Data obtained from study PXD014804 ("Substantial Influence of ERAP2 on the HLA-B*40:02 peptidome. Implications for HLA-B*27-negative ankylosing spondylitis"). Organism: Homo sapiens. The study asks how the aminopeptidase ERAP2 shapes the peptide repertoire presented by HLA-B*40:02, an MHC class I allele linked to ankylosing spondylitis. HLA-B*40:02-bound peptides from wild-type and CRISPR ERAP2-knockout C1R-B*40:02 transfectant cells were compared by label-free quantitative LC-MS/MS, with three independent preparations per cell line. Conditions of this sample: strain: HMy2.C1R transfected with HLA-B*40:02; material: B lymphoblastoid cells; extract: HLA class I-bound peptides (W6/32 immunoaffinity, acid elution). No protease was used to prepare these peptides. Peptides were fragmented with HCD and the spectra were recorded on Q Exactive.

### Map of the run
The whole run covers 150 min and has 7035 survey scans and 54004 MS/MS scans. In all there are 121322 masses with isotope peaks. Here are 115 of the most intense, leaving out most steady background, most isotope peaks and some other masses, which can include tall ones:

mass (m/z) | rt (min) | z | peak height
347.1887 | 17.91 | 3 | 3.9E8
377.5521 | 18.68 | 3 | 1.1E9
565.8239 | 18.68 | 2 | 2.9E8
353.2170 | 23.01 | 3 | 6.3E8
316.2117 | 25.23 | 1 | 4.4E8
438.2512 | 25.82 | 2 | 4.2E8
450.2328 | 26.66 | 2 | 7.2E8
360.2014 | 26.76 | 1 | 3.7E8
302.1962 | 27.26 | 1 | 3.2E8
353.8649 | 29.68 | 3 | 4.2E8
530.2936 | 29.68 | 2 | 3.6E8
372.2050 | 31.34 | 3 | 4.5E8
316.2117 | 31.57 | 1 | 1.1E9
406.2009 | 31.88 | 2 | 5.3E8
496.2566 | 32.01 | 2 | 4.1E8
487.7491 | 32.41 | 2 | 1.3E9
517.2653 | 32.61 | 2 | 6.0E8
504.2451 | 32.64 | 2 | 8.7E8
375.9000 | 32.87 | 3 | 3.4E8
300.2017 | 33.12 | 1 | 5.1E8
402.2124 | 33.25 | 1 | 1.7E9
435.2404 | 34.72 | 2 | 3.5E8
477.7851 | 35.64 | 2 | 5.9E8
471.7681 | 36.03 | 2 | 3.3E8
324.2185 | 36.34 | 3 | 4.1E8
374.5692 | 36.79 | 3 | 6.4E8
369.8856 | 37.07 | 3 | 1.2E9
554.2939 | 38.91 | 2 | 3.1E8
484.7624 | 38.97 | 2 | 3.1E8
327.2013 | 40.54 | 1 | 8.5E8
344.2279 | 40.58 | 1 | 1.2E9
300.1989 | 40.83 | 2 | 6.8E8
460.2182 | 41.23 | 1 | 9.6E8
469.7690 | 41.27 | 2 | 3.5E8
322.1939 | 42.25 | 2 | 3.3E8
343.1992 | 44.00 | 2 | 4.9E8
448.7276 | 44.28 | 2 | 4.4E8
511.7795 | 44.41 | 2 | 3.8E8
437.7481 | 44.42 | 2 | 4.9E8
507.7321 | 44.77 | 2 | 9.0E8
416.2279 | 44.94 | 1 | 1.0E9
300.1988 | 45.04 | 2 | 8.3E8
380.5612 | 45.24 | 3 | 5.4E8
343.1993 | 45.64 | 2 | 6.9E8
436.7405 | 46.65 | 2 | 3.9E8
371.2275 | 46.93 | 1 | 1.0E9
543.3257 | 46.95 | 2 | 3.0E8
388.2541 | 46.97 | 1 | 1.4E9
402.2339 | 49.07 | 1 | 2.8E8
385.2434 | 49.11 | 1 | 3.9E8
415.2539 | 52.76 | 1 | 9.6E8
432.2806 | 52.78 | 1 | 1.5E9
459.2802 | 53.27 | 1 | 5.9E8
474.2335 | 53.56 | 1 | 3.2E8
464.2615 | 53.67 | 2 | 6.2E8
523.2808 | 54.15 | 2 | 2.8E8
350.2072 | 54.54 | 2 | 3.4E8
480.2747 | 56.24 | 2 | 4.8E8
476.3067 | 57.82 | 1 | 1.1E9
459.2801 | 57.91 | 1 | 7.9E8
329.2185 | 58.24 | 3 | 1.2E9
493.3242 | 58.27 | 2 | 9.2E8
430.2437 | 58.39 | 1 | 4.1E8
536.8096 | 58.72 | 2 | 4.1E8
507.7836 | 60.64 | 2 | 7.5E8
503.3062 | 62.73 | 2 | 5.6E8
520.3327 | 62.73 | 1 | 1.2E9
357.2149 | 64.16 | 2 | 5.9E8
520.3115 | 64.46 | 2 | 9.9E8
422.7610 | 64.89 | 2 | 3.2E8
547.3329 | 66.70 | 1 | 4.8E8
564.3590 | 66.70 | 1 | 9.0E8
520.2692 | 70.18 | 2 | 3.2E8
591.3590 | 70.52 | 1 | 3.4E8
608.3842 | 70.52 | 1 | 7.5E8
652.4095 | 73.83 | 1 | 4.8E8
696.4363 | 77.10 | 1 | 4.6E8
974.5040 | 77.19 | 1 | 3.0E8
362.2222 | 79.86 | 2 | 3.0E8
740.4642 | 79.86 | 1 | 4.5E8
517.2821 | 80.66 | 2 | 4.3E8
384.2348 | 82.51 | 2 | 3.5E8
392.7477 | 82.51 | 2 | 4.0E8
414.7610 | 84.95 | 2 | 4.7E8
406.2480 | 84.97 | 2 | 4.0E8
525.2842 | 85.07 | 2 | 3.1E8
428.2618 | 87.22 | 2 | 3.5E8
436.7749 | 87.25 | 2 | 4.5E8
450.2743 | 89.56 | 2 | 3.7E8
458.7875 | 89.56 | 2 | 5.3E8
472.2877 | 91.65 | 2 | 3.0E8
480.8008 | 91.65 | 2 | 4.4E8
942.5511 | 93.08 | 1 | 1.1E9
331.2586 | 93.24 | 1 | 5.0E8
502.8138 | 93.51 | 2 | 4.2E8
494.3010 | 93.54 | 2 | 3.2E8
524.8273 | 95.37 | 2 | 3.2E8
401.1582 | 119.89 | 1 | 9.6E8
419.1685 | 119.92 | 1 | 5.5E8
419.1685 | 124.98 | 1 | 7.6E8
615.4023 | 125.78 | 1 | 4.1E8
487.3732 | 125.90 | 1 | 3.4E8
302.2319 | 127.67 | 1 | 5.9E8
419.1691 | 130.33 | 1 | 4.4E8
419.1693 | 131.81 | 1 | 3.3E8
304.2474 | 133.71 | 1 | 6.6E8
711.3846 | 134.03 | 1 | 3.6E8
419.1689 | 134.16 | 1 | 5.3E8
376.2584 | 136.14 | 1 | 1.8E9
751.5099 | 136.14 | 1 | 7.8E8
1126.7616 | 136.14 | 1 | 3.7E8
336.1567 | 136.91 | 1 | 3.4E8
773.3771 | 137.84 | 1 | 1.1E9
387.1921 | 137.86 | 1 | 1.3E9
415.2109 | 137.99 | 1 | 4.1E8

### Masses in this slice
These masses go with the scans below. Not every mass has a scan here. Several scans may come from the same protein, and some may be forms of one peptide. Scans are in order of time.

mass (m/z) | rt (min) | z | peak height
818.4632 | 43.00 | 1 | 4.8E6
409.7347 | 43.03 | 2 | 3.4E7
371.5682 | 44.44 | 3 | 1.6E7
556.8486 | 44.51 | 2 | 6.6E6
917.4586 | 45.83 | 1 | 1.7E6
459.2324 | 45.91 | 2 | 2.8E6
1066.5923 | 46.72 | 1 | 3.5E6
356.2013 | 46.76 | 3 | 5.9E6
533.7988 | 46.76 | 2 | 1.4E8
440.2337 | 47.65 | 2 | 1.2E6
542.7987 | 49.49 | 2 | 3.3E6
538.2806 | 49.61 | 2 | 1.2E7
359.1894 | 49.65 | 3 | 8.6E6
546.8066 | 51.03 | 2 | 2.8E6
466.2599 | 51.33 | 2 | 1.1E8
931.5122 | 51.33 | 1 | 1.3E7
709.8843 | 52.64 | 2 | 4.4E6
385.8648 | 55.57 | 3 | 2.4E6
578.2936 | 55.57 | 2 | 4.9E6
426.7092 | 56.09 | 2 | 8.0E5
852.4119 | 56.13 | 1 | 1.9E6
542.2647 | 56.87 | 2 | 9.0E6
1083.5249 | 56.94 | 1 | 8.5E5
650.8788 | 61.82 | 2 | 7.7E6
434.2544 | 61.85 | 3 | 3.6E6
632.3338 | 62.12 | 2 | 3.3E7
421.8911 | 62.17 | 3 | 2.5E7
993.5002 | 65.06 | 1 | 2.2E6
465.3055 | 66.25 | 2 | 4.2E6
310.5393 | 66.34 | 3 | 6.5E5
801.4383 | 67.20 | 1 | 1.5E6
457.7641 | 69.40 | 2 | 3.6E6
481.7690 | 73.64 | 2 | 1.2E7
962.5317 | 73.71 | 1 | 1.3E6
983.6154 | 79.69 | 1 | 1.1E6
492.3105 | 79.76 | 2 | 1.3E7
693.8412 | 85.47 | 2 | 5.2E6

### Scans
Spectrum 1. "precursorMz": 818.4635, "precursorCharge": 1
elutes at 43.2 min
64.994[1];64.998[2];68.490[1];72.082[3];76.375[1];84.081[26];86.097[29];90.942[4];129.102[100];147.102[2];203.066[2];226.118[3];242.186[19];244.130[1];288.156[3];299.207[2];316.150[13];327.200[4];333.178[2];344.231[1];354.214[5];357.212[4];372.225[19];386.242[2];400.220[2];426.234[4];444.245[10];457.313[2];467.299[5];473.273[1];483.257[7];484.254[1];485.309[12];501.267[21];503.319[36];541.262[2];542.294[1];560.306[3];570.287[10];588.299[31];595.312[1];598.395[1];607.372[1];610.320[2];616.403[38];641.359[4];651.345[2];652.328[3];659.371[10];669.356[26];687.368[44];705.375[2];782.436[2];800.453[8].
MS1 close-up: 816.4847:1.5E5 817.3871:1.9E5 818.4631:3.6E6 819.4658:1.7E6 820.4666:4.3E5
Peptide: SDIKGSVL
Conf.: 0.99
Also possible: nothing close
Source protein: Alpha-2-macroglobulin receptor-associated protein (LRPAP1, P30533)
What each peak is:
72.08  Imm-V
84.08  Imm-K-NH3
86.10  Imm-L/I
203.07  b2
226.12  GSV-H2O internal
242.19  IK internal
244.13  GSV internal
288.16  a3
299.21  IKG internal
316.15  b3
357.21  y4-H2O
372.23  KGSV internal
386.24  IKGS internal
426.23  b4-H2O
444.25  b4
473.27  a5
483.26  b5-H2O
485.31  y5-H2O
501.27  b5
503.32  y5
560.31  a6
570.29  b6-H2O
588.30  b6
598.40  y6-H2O
616.40  y6
659.37  a7
669.36  b7-H2O
687.37  b7
800.45  prec-H2O

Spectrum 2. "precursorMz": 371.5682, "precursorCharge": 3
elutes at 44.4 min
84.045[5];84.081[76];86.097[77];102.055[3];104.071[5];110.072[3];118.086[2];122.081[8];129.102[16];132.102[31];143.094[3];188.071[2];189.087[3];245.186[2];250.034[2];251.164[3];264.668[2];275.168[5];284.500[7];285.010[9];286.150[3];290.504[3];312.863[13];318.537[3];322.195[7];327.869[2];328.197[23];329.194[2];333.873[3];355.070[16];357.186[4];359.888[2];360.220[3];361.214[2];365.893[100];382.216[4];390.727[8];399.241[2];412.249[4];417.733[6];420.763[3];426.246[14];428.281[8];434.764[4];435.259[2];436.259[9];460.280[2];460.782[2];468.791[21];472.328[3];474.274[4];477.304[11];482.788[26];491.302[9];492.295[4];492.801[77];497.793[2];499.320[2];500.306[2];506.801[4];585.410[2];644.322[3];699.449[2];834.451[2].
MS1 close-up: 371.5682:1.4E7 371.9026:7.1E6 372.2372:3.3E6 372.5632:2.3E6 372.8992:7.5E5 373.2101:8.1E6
Peptide: KERNIRALL
Conf.: 0.99
Also possible: nothing close
Source protein: Cyclin-G-associated kinase (GAK, O14976) (or a close relative)
What each peak is:
84.05  Imm-E-H2O
84.08  Imm-K-NH3
86.10  Imm-L/I
102.06  Imm-E
132.10  y1
245.19  y2
286.15  ER internal
365.89  prec-NH3+++
390.73  b6-NH3++
399.24  b6++
426.25  b7-NH3++
428.28  y7++
434.76  b7++
472.33  y4
482.79  b8-NH3++
491.30  b8++
492.80  y8++
585.41  y5
699.45  y6

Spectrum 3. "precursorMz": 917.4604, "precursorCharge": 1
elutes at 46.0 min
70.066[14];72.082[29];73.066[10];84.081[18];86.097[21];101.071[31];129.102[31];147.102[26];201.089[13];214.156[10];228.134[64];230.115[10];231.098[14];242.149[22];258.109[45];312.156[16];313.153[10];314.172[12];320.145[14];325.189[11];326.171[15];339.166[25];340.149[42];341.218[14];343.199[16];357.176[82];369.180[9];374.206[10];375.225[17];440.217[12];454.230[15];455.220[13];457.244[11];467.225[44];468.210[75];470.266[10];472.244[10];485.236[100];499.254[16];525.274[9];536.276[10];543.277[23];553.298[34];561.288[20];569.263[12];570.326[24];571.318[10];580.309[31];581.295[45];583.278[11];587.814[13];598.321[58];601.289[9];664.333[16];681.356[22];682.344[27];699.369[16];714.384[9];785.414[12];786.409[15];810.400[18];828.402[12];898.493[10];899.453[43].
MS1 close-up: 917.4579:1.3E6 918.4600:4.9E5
Peptide: QEVQITEA
Conf.: 0.99
Also possible: nothing close
Source protein: Ribonucleoside-diphosphate reductase subunit M2 (RRM2, P31350)
What each peak is:
72.08  Imm-V
86.10  Imm-L/I
101.07  a1
201.09  y2-H2O
214.16  QI-CO internal
228.13  VQ internal
230.12  a2
231.10  TE internal
242.15  QI internal
258.11  b2
320.15  y3
325.19  QIT-H2O internal
341.22  VQI internal
343.20  QIT internal
357.18  b3
457.24  a4
467.23  b4-H2O
468.21  b4-NH3
472.24  QITE internal
485.24  b4
543.28  y5-H2O
561.29  y5
570.33  a5
580.31  b5-H2O
581.30  b5-NH3
598.32  b5
681.36  b6-H2O
682.34  b6-NH3
699.37  b6
810.40  b7-H2O
899.45  prec-H2O

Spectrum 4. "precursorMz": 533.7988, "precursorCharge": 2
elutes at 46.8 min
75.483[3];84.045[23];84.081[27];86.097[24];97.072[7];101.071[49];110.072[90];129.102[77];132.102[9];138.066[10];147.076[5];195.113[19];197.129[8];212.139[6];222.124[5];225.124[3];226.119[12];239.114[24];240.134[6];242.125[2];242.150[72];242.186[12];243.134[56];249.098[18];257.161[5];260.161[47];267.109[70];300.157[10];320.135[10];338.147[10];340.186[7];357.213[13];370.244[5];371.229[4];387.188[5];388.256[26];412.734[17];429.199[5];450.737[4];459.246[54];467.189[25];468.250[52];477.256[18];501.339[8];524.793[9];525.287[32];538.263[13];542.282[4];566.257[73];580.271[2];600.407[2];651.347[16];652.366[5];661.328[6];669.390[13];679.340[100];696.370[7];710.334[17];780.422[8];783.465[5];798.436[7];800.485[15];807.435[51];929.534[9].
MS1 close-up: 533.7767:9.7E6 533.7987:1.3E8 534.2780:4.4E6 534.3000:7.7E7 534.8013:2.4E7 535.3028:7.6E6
Peptide: HEAEVLKQL
Conf.: 0.99
Also possible: nothing close
Source protein: Stathmin (STMN1, P16949)
What each peak is:
84.05  Imm-E-H2O
84.08  Imm-K-NH3
86.10  Imm-L/I
101.07  Imm-Q
110.07  Imm-H
132.10  y1
239.11  a2
242.15  y2-H2O
242.19  LK internal
243.13  y2-NH3
249.10  b2-H2O
257.16  KQ internal
260.16  y2
267.11  b2
300.16  AEV internal
320.14  b3-H2O
338.15  b3
370.24  y3-H2O
371.23  y3-NH3
388.26  y3
429.20  EAEV internal
459.25  b8-H2O++
467.19  b4
468.25  b8++
501.34  y4
524.79  prec-H2O++
525.29  prec-NH3++
538.26  a5
566.26  b5
600.41  y5
651.35  a6
661.33  b6-H2O
679.34  b6
783.47  y7-NH3
800.49  y7
807.44  b7
929.53  y8

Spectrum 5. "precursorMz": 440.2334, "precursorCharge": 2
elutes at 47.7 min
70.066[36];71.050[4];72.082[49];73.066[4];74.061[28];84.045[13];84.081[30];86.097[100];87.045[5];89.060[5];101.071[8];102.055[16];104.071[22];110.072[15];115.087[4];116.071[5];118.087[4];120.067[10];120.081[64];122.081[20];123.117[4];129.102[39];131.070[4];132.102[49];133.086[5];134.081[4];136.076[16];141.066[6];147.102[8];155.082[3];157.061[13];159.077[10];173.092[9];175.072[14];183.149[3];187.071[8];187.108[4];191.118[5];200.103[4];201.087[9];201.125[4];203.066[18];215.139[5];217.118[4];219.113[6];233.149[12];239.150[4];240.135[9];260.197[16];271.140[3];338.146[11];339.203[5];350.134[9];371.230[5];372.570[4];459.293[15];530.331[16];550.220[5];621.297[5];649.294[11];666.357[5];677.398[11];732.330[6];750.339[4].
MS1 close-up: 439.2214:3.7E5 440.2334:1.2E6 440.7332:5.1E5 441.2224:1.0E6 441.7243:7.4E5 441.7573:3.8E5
Peptide: SDFAAQKL
Conf.: 0.99
Also possible: nothing close
Source protein: Fanconi anemia group B protein (FANCB, Q8NB91)
What each peak is:
84.05  Imm-Q-NH3
84.08  Imm-K-NH3
86.10  Imm-L/I
101.07  Imm-Q
120.08  Imm-F
132.10  y1
175.07  a2
203.07  b2
260.20  y2
271.14  AAQ internal
339.20  y6++
350.13  b3
371.23  y3-NH3
459.29  y4
530.33  y5
677.40  y6

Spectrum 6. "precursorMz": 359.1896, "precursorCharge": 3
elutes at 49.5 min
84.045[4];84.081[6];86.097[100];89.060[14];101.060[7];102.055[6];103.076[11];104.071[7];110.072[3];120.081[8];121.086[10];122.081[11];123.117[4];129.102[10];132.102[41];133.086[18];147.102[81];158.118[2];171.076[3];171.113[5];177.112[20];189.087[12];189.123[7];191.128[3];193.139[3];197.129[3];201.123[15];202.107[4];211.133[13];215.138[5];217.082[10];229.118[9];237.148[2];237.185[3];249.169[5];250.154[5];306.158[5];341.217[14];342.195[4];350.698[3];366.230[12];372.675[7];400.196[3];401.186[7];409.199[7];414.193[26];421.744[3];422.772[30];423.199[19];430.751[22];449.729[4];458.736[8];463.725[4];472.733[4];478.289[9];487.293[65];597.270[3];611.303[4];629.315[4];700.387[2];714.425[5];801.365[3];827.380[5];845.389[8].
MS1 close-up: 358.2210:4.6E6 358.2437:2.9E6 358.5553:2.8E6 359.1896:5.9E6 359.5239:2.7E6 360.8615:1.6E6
Peptide: SESHRFTVL
Conf.: 0.99
Also possible: nothing close
Source protein: Phosphatidylinositol-3,5-bisphosphate 3-phosphatase MTMR6 (MTMR6, Q9Y217)
What each peak is:
84.05  Imm-E-H2O
86.10  Imm-L/I
102.06  Imm-E
110.07  Imm-H
120.08  Imm-F
132.10  y1
189.09  a2
217.08  b2
372.68  b6++
414.19  b7-H2O++
423.20  b7++
463.73  b8-H2O++
472.73  b8++
597.27  b5
827.38  b7-H2O
845.39  b7

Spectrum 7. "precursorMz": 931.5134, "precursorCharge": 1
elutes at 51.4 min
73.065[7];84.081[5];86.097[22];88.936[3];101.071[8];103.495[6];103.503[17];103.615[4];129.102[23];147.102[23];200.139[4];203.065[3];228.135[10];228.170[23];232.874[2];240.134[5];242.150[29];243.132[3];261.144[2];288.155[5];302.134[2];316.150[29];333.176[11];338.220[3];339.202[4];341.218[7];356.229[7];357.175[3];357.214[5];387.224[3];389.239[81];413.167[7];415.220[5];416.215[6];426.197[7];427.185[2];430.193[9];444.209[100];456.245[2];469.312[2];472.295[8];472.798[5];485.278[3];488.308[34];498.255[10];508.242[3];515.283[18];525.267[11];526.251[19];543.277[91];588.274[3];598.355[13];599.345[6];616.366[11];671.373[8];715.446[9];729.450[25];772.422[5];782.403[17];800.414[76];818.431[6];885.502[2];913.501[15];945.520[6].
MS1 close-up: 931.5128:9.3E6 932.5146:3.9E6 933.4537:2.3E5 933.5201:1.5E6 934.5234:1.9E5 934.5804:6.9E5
Peptide: SDIQVKEL
Conf.: 0.99
Also possible: nothing close
Source protein: Stathmin (STMN1, P16949)
What each peak is:
84.08  Imm-K-NH3
86.10  Imm-L/I
101.07  Imm-Q
200.14  QV-CO internal
203.07  b2
228.14  QV internal
228.17  VK internal
242.15  IQ internal
243.13  y2-H2O
261.14  y2
288.16  a3
316.15  b3
339.20  VKE-H2O internal
341.22  IQV internal
356.23  QVK internal
357.18  DIQ internal
357.21  VKE internal
389.24  y3
416.22  a4
426.20  b4-H2O
427.19  b4-NH3
444.21  b4
456.25  DIQV internal
469.31  IQVK internal
488.31  y4
515.28  a5
525.27  b5-H2O
526.25  b5-NH3
543.28  b5
598.36  y5-H2O
599.35  y5-NH3
616.37  y5
671.37  b6
729.45  y6
772.42  a7
782.40  b7-H2O
800.41  b7
913.50  prec-H2O

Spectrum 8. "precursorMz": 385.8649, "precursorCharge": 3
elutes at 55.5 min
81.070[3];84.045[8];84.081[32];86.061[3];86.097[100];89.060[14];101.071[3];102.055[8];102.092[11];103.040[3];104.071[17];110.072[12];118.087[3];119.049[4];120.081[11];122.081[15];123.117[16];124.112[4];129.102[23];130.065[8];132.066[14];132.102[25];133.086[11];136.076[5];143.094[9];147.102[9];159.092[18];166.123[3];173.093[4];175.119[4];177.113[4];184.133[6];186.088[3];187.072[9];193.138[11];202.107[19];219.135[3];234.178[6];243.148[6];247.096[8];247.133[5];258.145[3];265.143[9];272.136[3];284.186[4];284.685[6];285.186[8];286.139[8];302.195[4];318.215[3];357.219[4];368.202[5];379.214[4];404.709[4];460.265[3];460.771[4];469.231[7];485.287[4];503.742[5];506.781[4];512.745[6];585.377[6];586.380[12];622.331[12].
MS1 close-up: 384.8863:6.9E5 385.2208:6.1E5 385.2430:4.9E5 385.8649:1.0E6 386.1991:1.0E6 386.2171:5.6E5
Peptide: KDIQHWESL
Conf.: 0.99
Also possible: nothing close
Source protein: Ribonucleoside-diphosphate reductase subunit M2 (RRM2, P31350)
What each peak is:
84.05  Imm-E-H2O
84.08  Imm-K-NH3
86.10  Imm-L/I
101.07  Imm-Q
102.06  Imm-E
110.07  Imm-H
132.10  y1
159.09  Imm-W
219.14  y2
404.71  b6++
469.23  b7++
503.74  b8-H2O++
512.75  b8++
622.33  b5

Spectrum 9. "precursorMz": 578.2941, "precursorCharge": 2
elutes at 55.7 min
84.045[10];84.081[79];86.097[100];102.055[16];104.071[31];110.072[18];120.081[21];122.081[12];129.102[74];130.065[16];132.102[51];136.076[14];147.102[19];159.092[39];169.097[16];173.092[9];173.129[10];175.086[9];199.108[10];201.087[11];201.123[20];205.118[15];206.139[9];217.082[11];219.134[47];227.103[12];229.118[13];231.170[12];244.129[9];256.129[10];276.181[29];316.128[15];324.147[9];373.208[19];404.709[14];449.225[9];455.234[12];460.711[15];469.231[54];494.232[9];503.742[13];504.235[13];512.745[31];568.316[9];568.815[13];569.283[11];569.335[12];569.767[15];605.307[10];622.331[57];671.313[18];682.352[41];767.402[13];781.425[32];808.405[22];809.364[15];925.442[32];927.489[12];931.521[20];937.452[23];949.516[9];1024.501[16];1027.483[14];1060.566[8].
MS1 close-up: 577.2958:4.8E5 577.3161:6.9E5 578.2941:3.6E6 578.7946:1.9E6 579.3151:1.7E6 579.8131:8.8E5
The same neutral mass as scan 8, in a different charge state and at about the same time. The peaks in common include scan 8's b5, b6++, b7++, b8++, y1 and y2.
Peptide: KDIQHWESL
Conf.: 0.99
Also possible: nothing close
Source protein: Ribonucleoside-diphosphate reductase subunit M2 (RRM2, P31350)
What each peak is:
84.05  Imm-E-H2O
84.08  Imm-K-NH3
86.10  Imm-L/I
102.06  Imm-E
110.07  Imm-H
132.10  y1
159.09  Imm-W
201.12  y2-H2O
217.08  ES internal
219.13  y2
227.10  b2-NH3
229.12  DI internal
244.13  b2
316.13  WE internal
324.15  HW internal
404.71  b6++
469.23  b7++
503.74  b8-H2O++
504.24  b8-NH3++
512.75  b8++
569.28  prec-H2O++
605.31  b5-NH3
622.33  b5
671.31  y5
808.41  b6
937.45  b7
1027.48  y8

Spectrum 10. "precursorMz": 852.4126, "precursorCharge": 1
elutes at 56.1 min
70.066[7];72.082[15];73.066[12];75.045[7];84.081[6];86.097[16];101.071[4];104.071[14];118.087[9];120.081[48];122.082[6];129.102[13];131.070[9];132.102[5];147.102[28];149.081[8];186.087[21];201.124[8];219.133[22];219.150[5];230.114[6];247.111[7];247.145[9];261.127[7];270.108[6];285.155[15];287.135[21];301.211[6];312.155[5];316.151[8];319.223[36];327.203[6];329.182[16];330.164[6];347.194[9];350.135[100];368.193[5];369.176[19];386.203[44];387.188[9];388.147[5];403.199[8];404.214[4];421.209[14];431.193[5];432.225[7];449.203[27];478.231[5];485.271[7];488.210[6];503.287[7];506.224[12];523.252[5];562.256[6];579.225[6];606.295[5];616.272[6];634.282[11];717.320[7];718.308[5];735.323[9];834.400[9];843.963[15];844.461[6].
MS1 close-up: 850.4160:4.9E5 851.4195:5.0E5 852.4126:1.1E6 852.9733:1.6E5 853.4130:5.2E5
Peptide: SDFVGQTV
Conf.: 0.99
Also possible: nothing close
Source protein: Cyclin-G-associated kinase (GAK, O14976)
What each peak is:
72.08  Imm-V
101.07  Imm-Q
118.09  y1
120.08  Imm-F
186.09  GQ internal
201.12  y2-H2O
219.13  y2
219.15  FV-CO internal
230.11  QT internal
247.15  FV internal
285.16  VGQ internal
287.14  GQT internal
329.18  y3-H2O
347.19  y3
350.14  b3
386.20  y4-H2O
387.19  y4-NH3
404.21  y4
421.21  a4
431.19  b4-H2O
432.23  FVGQ internal
449.20  b4
478.23  a5
485.27  y5-H2O
488.21  b5-H2O
503.29  y5
506.22  b5
616.27  b6-H2O
634.28  b6
717.32  b7-H2O
718.31  b7-NH3
735.32  b7
834.40  prec-H2O

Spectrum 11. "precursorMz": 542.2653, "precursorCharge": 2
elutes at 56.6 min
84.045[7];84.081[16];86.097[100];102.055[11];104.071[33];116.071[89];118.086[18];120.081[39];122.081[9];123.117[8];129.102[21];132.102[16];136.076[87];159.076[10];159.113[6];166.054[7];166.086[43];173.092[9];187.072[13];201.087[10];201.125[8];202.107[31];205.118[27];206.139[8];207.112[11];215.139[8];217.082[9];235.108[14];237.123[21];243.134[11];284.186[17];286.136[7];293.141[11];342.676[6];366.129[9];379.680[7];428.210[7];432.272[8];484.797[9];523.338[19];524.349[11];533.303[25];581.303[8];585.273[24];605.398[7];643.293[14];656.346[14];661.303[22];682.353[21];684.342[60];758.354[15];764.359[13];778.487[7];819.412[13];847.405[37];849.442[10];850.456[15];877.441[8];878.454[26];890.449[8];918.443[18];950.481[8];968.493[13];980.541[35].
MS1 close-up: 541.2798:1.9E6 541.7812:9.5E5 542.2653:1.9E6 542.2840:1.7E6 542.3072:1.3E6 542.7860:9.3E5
Peptide: RQGDQVYAF
Conf.: 0.70
Also possible: nothing close
What each peak is:
84.05  Imm-Q-NH3
120.08  Imm-F
136.08  Imm-Y
166.09  y1
237.12  y2
293.14  b5++
342.68  b6++
585.27  b5
656.35  a6
684.34  b6
819.41  a7
847.41  b7
890.45  a8
918.44  b8

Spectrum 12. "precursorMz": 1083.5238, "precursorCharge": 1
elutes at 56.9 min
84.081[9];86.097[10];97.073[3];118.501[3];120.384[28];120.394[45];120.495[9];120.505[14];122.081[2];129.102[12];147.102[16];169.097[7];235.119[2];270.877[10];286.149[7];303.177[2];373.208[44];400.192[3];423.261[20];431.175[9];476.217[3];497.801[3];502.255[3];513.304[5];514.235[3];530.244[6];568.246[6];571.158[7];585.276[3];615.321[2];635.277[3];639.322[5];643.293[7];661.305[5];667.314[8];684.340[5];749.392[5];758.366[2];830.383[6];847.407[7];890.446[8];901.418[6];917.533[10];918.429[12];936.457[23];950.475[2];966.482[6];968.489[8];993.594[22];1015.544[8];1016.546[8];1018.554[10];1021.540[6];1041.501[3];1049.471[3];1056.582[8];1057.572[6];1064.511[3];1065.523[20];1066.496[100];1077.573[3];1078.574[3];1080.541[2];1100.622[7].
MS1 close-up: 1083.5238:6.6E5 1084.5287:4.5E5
Peptide: RENNAVYAF
Conf.: 0.99
Also possible: nothing close
Source protein: Adapter SH3BGRL (SH3BGRL, O75368)
What each peak is:
286.15  b2
400.19  b3
514.24  b4
568.25  b5-NH3
585.28  b5
667.31  b6-NH3
684.34  b6
830.38  b7-NH3
847.41  b7
890.45  a8
901.42  b8-NH3
918.43  b8
1066.50  prec-NH3

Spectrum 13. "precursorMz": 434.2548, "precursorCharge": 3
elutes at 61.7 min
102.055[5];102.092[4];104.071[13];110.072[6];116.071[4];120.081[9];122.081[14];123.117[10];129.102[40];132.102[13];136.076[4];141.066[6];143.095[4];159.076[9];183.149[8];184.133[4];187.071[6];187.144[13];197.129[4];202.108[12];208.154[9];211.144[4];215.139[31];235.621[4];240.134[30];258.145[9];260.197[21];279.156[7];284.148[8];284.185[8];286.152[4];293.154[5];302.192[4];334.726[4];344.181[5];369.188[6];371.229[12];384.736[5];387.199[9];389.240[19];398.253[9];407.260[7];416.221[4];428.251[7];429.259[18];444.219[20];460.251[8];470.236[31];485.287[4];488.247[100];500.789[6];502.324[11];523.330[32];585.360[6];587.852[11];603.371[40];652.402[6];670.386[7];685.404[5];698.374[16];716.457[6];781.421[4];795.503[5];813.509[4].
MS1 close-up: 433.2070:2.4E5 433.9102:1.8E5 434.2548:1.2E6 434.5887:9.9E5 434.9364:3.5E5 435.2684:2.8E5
Peptide: RETTPLTIEKL
Conf.: 0.99
Also possible: nothing close
Source protein: G1/S-specific cyclin-D3 (CCND3, P30281)
What each peak is:
102.06  Imm-E
132.10  y1
183.15  PL-CO internal
187.14  LT-CO internal
197.13  LT-H2O internal
211.14  PL internal
215.14  LT internal
235.62  b4-H2O++
240.13  EK-H2O internal
258.15  EK internal
260.20  y2
284.15  b5-H2O++
286.15  b2
293.15  b5++
302.19  y5++
344.18  TIE internal
369.19  b3-H2O
371.23  y3-H2O
387.20  b3
389.24  y3
398.25  y7-H2O++
407.26  y7++
428.25  prec-H2O+++
460.25  a4
470.24  b4-H2O
488.25  b4
502.32  y4
585.36  y5-H2O
603.37  y5
716.46  y6
781.42  b7-H2O
795.50  y7-H2O
813.51  y7

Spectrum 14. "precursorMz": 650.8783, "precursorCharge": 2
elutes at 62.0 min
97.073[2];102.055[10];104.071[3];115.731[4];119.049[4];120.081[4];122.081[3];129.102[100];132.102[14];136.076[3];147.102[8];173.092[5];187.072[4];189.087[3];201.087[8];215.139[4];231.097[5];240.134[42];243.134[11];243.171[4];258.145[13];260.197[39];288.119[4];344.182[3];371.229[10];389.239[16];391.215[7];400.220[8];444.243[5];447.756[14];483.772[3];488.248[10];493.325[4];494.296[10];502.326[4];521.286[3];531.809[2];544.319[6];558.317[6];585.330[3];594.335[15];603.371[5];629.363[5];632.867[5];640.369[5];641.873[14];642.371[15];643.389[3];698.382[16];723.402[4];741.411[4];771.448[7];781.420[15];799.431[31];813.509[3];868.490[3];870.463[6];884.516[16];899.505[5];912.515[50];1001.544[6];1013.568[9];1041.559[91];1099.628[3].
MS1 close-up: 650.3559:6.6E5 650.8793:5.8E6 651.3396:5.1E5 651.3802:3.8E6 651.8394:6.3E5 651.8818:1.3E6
Same neutral mass as scan 13, at another charge and at about the same time. The peaks in common include scan 13's b4, y1, y2, y3, y4, y5 and y7.
Peptide: RETTPLTIEKL
Conf.: 0.99
Also possible: nothing close
Source protein: G1/S-specific cyclin-D3 (CCND3, P30281)
What each peak is:
102.06  Imm-E
132.10  y1
215.14  LT internal
231.10  ET internal
240.13  EK-H2O internal
243.13  IE internal
243.17  y2-NH3
258.15  EK internal
260.20  y2
344.18  TIE internal
371.23  y3-H2O
389.24  y3
391.22  b7-H2O++
400.22  b7++
447.76  b8-H2O++
488.25  b4
502.33  y4
521.29  b9++
585.33  b10++
603.37  y5
641.87  prec-H2O++
642.37  prec-NH3++
698.38  b6
781.42  b7-H2O
799.43  b7
813.51  y7
884.52  a8
912.52  b8
1013.57  a9
1041.56  b9

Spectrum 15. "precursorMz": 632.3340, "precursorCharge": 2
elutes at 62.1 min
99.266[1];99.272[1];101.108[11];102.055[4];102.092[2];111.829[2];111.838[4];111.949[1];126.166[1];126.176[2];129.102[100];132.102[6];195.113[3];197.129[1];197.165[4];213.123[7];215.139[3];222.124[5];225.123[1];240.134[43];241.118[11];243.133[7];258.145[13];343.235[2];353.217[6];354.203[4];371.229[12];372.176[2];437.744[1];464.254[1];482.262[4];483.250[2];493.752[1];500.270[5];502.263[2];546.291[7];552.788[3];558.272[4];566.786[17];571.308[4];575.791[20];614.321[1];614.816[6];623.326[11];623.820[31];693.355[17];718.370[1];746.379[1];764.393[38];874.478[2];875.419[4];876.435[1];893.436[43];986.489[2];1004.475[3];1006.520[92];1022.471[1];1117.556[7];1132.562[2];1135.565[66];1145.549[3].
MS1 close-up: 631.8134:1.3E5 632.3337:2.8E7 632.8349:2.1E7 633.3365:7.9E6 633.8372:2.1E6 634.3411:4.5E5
Peptide: KELEAFREEL
Conf.: 0.99
Also possible: nothing close
Source protein: Alpha-2-macroglobulin receptor-associated protein (LRPAP1, P30533)
What each peak is:
101.11  a1
102.06  Imm-E
132.10  y1
240.13  b2-H2O
241.12  b2-NH3
243.13  y2-H2O
258.15  b2
343.24  a3
353.22  b3-H2O
354.20  b3-NH3
371.23  b3
372.18  y3-H2O
437.74  b7++
482.26  b4-H2O
483.25  b4-NH3
493.75  b8-NH3++
500.27  b4
502.26  b8++
546.29  y4
558.27  b9-NH3++
566.79  b9++
571.31  b5
623.33  prec-H2O++
623.82  prec-NH3++
693.36  y5
718.37  b6
746.38  y6-H2O
764.39  y6
874.48  b7
875.42  y7-H2O
893.44  y7
986.49  b8-NH3
1006.52  y8
1117.56  y9-H2O
1132.56  b9
1135.57  y9

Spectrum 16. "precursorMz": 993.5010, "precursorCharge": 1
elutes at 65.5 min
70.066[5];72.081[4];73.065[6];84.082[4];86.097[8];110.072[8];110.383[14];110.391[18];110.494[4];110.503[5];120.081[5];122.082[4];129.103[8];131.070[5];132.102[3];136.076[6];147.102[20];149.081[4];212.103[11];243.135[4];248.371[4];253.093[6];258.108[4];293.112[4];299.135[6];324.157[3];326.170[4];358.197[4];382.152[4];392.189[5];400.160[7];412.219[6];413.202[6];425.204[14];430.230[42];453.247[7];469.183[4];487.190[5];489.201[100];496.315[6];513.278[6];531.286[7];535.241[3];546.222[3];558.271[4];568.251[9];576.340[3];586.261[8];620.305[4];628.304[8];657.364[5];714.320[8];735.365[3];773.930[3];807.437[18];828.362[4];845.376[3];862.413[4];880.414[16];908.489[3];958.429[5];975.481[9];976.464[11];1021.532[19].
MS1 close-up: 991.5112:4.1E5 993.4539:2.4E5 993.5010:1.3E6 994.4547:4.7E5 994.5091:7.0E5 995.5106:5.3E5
Peptide: GEAVRDFSL
Conf.: 0.99
Also possible: nothing close
Source protein: Transient receptor potential cation channel subfamily M member 2 (TRPM2, O94759)
What each peak is:
72.08  Imm-V
86.10  Imm-L/I
120.08  Imm-F
132.10  y1
258.11  b3
513.28  b5
620.31  y5-NH3
628.30  b6
807.44  y7
845.38  b8-NH3
862.41  b8
975.48  prec-H2O
976.46  prec-NH3

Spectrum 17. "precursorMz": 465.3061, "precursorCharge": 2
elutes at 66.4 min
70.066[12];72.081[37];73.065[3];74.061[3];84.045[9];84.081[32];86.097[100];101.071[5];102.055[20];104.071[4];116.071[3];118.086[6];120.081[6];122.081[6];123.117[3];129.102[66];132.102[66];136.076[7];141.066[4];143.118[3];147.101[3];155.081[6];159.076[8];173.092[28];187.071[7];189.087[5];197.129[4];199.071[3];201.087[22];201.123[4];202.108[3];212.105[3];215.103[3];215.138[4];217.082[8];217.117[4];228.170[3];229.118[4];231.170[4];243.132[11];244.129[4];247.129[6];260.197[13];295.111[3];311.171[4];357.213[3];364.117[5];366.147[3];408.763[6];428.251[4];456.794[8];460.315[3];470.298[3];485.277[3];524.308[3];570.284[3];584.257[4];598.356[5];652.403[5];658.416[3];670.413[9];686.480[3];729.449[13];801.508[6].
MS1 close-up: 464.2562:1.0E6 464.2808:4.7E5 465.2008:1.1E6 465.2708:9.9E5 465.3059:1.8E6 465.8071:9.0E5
Peptide: KDLLTVKL
Conf.: 0.99
Also possible: nothing close
Source protein: Proline-rich protein 11 (PRR11, Q96HE9)
What each peak is:
72.08  Imm-V
74.06  Imm-T
84.08  Imm-K-NH3
86.10  Imm-L/I
132.10  y1
244.13  b2
260.20  y2
357.21  b3
456.79  prec-NH3++
460.32  y4
470.30  b4
652.40  b6-H2O
670.41  b6
686.48  y6
801.51  y7

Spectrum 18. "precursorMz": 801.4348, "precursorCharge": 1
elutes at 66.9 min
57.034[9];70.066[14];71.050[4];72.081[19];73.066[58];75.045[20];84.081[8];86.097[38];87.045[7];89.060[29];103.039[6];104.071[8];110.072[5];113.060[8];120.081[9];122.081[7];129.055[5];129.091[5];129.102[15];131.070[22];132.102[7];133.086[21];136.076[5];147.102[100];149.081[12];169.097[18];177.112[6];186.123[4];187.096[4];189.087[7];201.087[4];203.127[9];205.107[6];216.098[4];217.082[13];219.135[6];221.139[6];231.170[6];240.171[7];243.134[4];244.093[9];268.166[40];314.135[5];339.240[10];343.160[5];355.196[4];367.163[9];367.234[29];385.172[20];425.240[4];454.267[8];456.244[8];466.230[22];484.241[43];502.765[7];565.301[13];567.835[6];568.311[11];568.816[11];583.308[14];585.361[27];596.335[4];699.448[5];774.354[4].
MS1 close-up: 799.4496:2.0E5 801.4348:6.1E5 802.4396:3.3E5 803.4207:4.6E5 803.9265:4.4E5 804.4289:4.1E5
Peptide: SEPAVVSL
Conf.: 0.99
Also possible: nothing close
Source protein: Phosphatidylinositol-3,5-bisphosphate 3-phosphatase MTMR6 (MTMR6, Q9Y217)
What each peak is:
70.07  Imm-P
72.08  Imm-V
86.10  Imm-L/I
132.10  y1
189.09  a2
217.08  b2
219.14  y2
268.17  PAV internal
314.14  b3
367.16  b4-H2O
367.23  PAVV internal
385.17  b4
454.27  PAVVS internal
456.24  a5
466.23  b5-H2O
484.24  b5
565.30  b6-H2O
583.31  b6
585.36  y6

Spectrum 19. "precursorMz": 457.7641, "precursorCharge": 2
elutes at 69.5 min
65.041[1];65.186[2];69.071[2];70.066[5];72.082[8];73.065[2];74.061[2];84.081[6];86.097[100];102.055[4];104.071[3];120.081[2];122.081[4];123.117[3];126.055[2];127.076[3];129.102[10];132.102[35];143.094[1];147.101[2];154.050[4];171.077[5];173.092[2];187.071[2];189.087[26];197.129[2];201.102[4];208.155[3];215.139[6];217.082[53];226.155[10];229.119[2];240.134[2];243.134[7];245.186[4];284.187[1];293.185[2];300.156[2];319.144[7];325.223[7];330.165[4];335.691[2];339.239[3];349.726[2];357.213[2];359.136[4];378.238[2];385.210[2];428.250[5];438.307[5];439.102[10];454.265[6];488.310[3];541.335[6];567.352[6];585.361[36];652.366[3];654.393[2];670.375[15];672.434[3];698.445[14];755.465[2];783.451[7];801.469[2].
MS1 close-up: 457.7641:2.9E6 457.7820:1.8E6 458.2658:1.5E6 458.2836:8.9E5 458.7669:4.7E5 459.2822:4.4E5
Peptide: SELPKVEL
Conf.: 0.85
Also possible: SEIPEKVI (0.10)
Source protein: N6-Methyl-AMP deaminase (MAPDA, Q6DHV7)
What each peak is for the leading candidate:
70.07  Imm-P
72.08  Imm-V
84.08  Imm-K-NH3
86.10  Imm-L/I
102.06  Imm-E
132.10  y1
189.09  a2
217.08  b2
226.16  PK internal
229.12  VE internal
243.13  y2-H2O
293.19  y5++
325.22  PKV internal
330.17  b3
339.24  LPK internal
349.73  y6++
357.21  KVE internal
438.31  LPKV internal
454.27  PKVE internal
488.31  y4
567.35  y5-H2O
585.36  y5
698.45  y6

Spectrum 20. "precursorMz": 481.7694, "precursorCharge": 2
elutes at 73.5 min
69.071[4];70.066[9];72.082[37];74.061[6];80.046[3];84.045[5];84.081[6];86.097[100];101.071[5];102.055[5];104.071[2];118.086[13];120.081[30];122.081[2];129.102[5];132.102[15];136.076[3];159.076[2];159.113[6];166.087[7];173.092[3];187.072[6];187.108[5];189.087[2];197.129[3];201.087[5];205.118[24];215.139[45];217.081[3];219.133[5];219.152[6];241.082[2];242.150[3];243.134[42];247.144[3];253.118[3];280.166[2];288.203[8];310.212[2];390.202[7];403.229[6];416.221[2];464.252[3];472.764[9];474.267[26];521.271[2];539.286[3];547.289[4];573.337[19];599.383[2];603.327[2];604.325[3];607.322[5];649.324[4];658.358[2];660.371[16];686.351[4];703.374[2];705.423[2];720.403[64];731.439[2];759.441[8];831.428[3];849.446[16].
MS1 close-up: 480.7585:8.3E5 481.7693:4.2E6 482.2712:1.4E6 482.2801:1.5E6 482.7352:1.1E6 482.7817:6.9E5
Peptide: IEFVADRL
Conf.: 0.99
Also possible: nothing close
Source protein: Ribonucleoside-diphosphate reductase subunit M2 (RRM2, P31350) (or a close relative)
What each peak is:
72.08  Imm-V
84.05  Imm-E-H2O
86.10  Imm-L/I
102.06  Imm-E
120.08  Imm-F
132.10  y1
159.08  AD-CO internal
187.07  AD internal
215.14  a2
243.13  b2
247.14  FV internal
288.20  y2
390.20  b3
403.23  y3
416.22  b7++
472.76  prec-H2O++
474.27  y4
573.34  y5
703.37  y6-NH3
720.40  y6
831.43  b7
849.45  y7

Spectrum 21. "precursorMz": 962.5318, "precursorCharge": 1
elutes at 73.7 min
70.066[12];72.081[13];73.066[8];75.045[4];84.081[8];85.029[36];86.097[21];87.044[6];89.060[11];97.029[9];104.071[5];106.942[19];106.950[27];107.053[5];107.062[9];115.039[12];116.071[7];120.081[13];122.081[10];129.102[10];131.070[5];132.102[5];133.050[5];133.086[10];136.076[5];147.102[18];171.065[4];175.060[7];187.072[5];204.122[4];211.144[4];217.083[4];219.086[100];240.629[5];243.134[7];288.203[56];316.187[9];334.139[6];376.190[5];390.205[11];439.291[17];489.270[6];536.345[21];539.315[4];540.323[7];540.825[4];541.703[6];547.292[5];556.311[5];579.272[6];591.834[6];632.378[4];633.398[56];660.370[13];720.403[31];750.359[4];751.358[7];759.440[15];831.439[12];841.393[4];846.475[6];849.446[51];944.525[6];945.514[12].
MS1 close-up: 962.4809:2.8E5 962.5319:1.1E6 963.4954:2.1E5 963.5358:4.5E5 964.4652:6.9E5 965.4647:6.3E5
Same neutral mass as scan 20, in a different charge state and at about the same time. Recurring here: scan 20's b2, b3, b7, y1, y2, y6 and y7.
Peptide: IEFVADRL
Conf.: 0.99
Also possible: nothing close
Source protein: Ribonucleoside-diphosphate reductase subunit M2 (RRM2, P31350) (or a close relative)
What each peak is:
72.08  Imm-V
86.10  Imm-L/I
120.08  Imm-F
132.10  y1
243.13  b2
288.20  y2
376.19  EFV internal
390.21  b3
489.27  b4
556.31  y5-NH3
720.40  y6
831.44  b7
849.45  y7
944.53  prec-H2O

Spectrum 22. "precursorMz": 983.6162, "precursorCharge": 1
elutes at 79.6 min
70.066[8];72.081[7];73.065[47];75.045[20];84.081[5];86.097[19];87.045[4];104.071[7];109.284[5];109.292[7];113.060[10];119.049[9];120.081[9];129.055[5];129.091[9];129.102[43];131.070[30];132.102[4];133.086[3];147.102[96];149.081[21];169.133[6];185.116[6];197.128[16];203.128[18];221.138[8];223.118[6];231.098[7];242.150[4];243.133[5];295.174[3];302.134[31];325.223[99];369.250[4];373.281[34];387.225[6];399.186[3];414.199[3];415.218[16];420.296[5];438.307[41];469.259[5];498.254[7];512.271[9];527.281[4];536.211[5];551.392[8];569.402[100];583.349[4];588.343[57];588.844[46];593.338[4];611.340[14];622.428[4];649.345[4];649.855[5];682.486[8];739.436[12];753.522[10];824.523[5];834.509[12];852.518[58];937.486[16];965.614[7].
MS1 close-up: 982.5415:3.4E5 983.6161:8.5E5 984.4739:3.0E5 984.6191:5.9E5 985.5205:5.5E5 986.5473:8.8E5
Peptide: TEALPVKLI
Conf.: 0.99
Also possible: nothing close
Source protein: Ribonucleoside-diphosphate reductase subunit M2 (RRM2, P31350)
What each peak is:
70.07  Imm-P
72.08  Imm-V
84.08  Imm-K-NH3
86.10  Imm-L/I
132.10  y1
231.10  b2
302.13  b3
325.22  PVK internal
373.28  y3
387.23  a4
415.22  b4
438.31  LPVK internal
512.27  b5
569.40  y5
583.35  a6
611.34  b6
682.49  y6
739.44  b7
753.52  y7
824.52  a8
834.51  b8-H2O
852.52  b8

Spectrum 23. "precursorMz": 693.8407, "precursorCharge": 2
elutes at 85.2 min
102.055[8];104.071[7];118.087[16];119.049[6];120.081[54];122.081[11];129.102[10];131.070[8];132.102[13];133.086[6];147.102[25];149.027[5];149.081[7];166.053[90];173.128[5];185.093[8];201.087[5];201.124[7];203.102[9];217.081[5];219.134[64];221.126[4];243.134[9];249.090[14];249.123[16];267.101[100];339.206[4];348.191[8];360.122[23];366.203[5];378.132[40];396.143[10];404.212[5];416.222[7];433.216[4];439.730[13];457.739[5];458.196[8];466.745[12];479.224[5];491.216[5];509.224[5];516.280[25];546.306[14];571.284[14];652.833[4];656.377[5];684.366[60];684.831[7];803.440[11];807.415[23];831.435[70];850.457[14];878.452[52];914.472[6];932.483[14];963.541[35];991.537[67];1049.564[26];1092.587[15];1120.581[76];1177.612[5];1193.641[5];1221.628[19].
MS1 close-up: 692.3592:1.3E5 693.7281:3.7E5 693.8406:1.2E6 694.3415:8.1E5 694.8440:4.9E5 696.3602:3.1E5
Peptide: REFLFNAIETM[+15.9949]
Conf.: 0.99
Also possible: nothing close
Source protein: Ribonucleoside-diphosphate reductase subunit M2 (RRM2, P31350) (or a close relative)
What each peak is:
102.06  Imm-E
120.08  Imm-F
166.05  y1
203.10  y2-CH4SO
243.13  IE internal
249.09  y2-H2O
267.10  y2
378.13  y3-H2O
396.14  y3
404.21  b6++
433.22  b3
439.73  b7++
491.22  y4-H2O
509.22  y4
546.31  b4
684.83  prec-H2O++
807.42  b6
850.46  a7
878.45  b7
963.54  a8
991.54  b8
1092.59  a9
1120.58  b9
1221.63  b10

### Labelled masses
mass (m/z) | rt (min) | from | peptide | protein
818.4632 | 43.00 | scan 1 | SDIKGSVL | LRPAP1
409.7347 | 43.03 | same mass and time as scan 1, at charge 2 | SDIKGSVL | LRPAP1
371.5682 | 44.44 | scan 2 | KERNIRALL | GAK (or a close relative)
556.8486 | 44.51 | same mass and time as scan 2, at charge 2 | KERNIRALL | GAK (or a close relative)
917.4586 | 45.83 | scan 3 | QEVQITEA | RRM2
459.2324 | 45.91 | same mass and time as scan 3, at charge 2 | QEVQITEA | RRM2
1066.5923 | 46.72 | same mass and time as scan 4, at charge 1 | HEAEVLKQL | STMN1
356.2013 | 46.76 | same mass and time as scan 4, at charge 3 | HEAEVLKQL | STMN1
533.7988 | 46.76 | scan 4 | HEAEVLKQL | STMN1
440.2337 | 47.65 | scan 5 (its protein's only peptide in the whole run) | SDFAAQKL | FANCB (rests on one peptide)
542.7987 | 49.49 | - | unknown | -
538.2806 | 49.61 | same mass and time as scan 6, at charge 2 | SESHRFTVL | MTMR6
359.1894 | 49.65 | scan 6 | SESHRFTVL | MTMR6
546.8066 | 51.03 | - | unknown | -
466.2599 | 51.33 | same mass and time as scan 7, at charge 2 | SDIQVKEL | STMN1
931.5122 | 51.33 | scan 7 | SDIQVKEL | STMN1
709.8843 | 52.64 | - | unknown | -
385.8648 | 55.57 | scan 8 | KDIQHWESL | RRM2
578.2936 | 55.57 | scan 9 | KDIQHWESL | RRM2
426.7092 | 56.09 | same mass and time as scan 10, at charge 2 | SDFVGQTV | GAK
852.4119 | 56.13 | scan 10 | SDFVGQTV | GAK
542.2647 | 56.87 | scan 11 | RQGDQVYAF (uncertain) | -
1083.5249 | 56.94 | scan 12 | RENNAVYAF | SH3BGRL
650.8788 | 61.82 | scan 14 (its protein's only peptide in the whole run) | RETTPLTIEKL | CCND3 (rests on one peptide)
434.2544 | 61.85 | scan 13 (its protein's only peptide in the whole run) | RETTPLTIEKL | CCND3 (rests on one peptide)
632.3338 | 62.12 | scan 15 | KELEAFREEL | LRPAP1
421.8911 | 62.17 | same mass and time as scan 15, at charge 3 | KELEAFREEL | LRPAP1
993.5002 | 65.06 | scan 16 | GEAVRDFSL | TRPM2
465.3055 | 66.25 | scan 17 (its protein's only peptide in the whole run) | KDLLTVKL | PRR11 (rests on one peptide)
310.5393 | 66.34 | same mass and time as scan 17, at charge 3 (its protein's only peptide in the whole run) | KDLLTVKL | PRR11 (rests on one peptide)
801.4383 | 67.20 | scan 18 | SEPAVVSL | MTMR6
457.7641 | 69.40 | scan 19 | SELPKVEL | MAPDA
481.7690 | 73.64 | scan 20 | IEFVADRL | RRM2 (or a close relative)
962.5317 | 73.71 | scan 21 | IEFVADRL | RRM2 (or a close relative)
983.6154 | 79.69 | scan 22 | TEALPVKLI | RRM2
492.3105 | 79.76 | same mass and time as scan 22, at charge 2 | TEALPVKLI | RRM2
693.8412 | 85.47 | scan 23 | REFLFNAIETM[+15.9949] | RRM2 (or a close relative)

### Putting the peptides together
- Scans 1 and 15: 2 peptides of Alpha-2-macroglobulin receptor-associated protein (LRPAP1, P30533). These scans cover residues 210-217 and 272-281 of its 357 residues.
- Scans 2 and 10: 2 peptides of Cyclin-G-associated kinase (GAK, O14976). These scans cover residues 26-33 and 1227-1235 of its 1311 residues. 1 of the peptides could also come from a close relative.
- Scans 3, 8, 9, 20, 21, 22 and 23: 5 peptides of Ribonucleoside-diphosphate reductase subunit M2 (RRM2, P31350). These scans cover residues 111-119, 151-158, 190-200, 305-313 and 324-331 of its 389 residues. 2 of the peptides could also come from a close relative.
- Scans 4 and 7: 2 peptides of Stathmin (STMN1, P16949). These scans cover residues 4-11 and 64-72 of its 149 residues.
- Scans 6 and 18: 2 peptides of Phosphatidylinositol-3,5-bisphosphate 3-phosphatase MTMR6 (MTMR6, Q9Y217). These scans cover residues 475-483 and 605-612 of its 621 residues.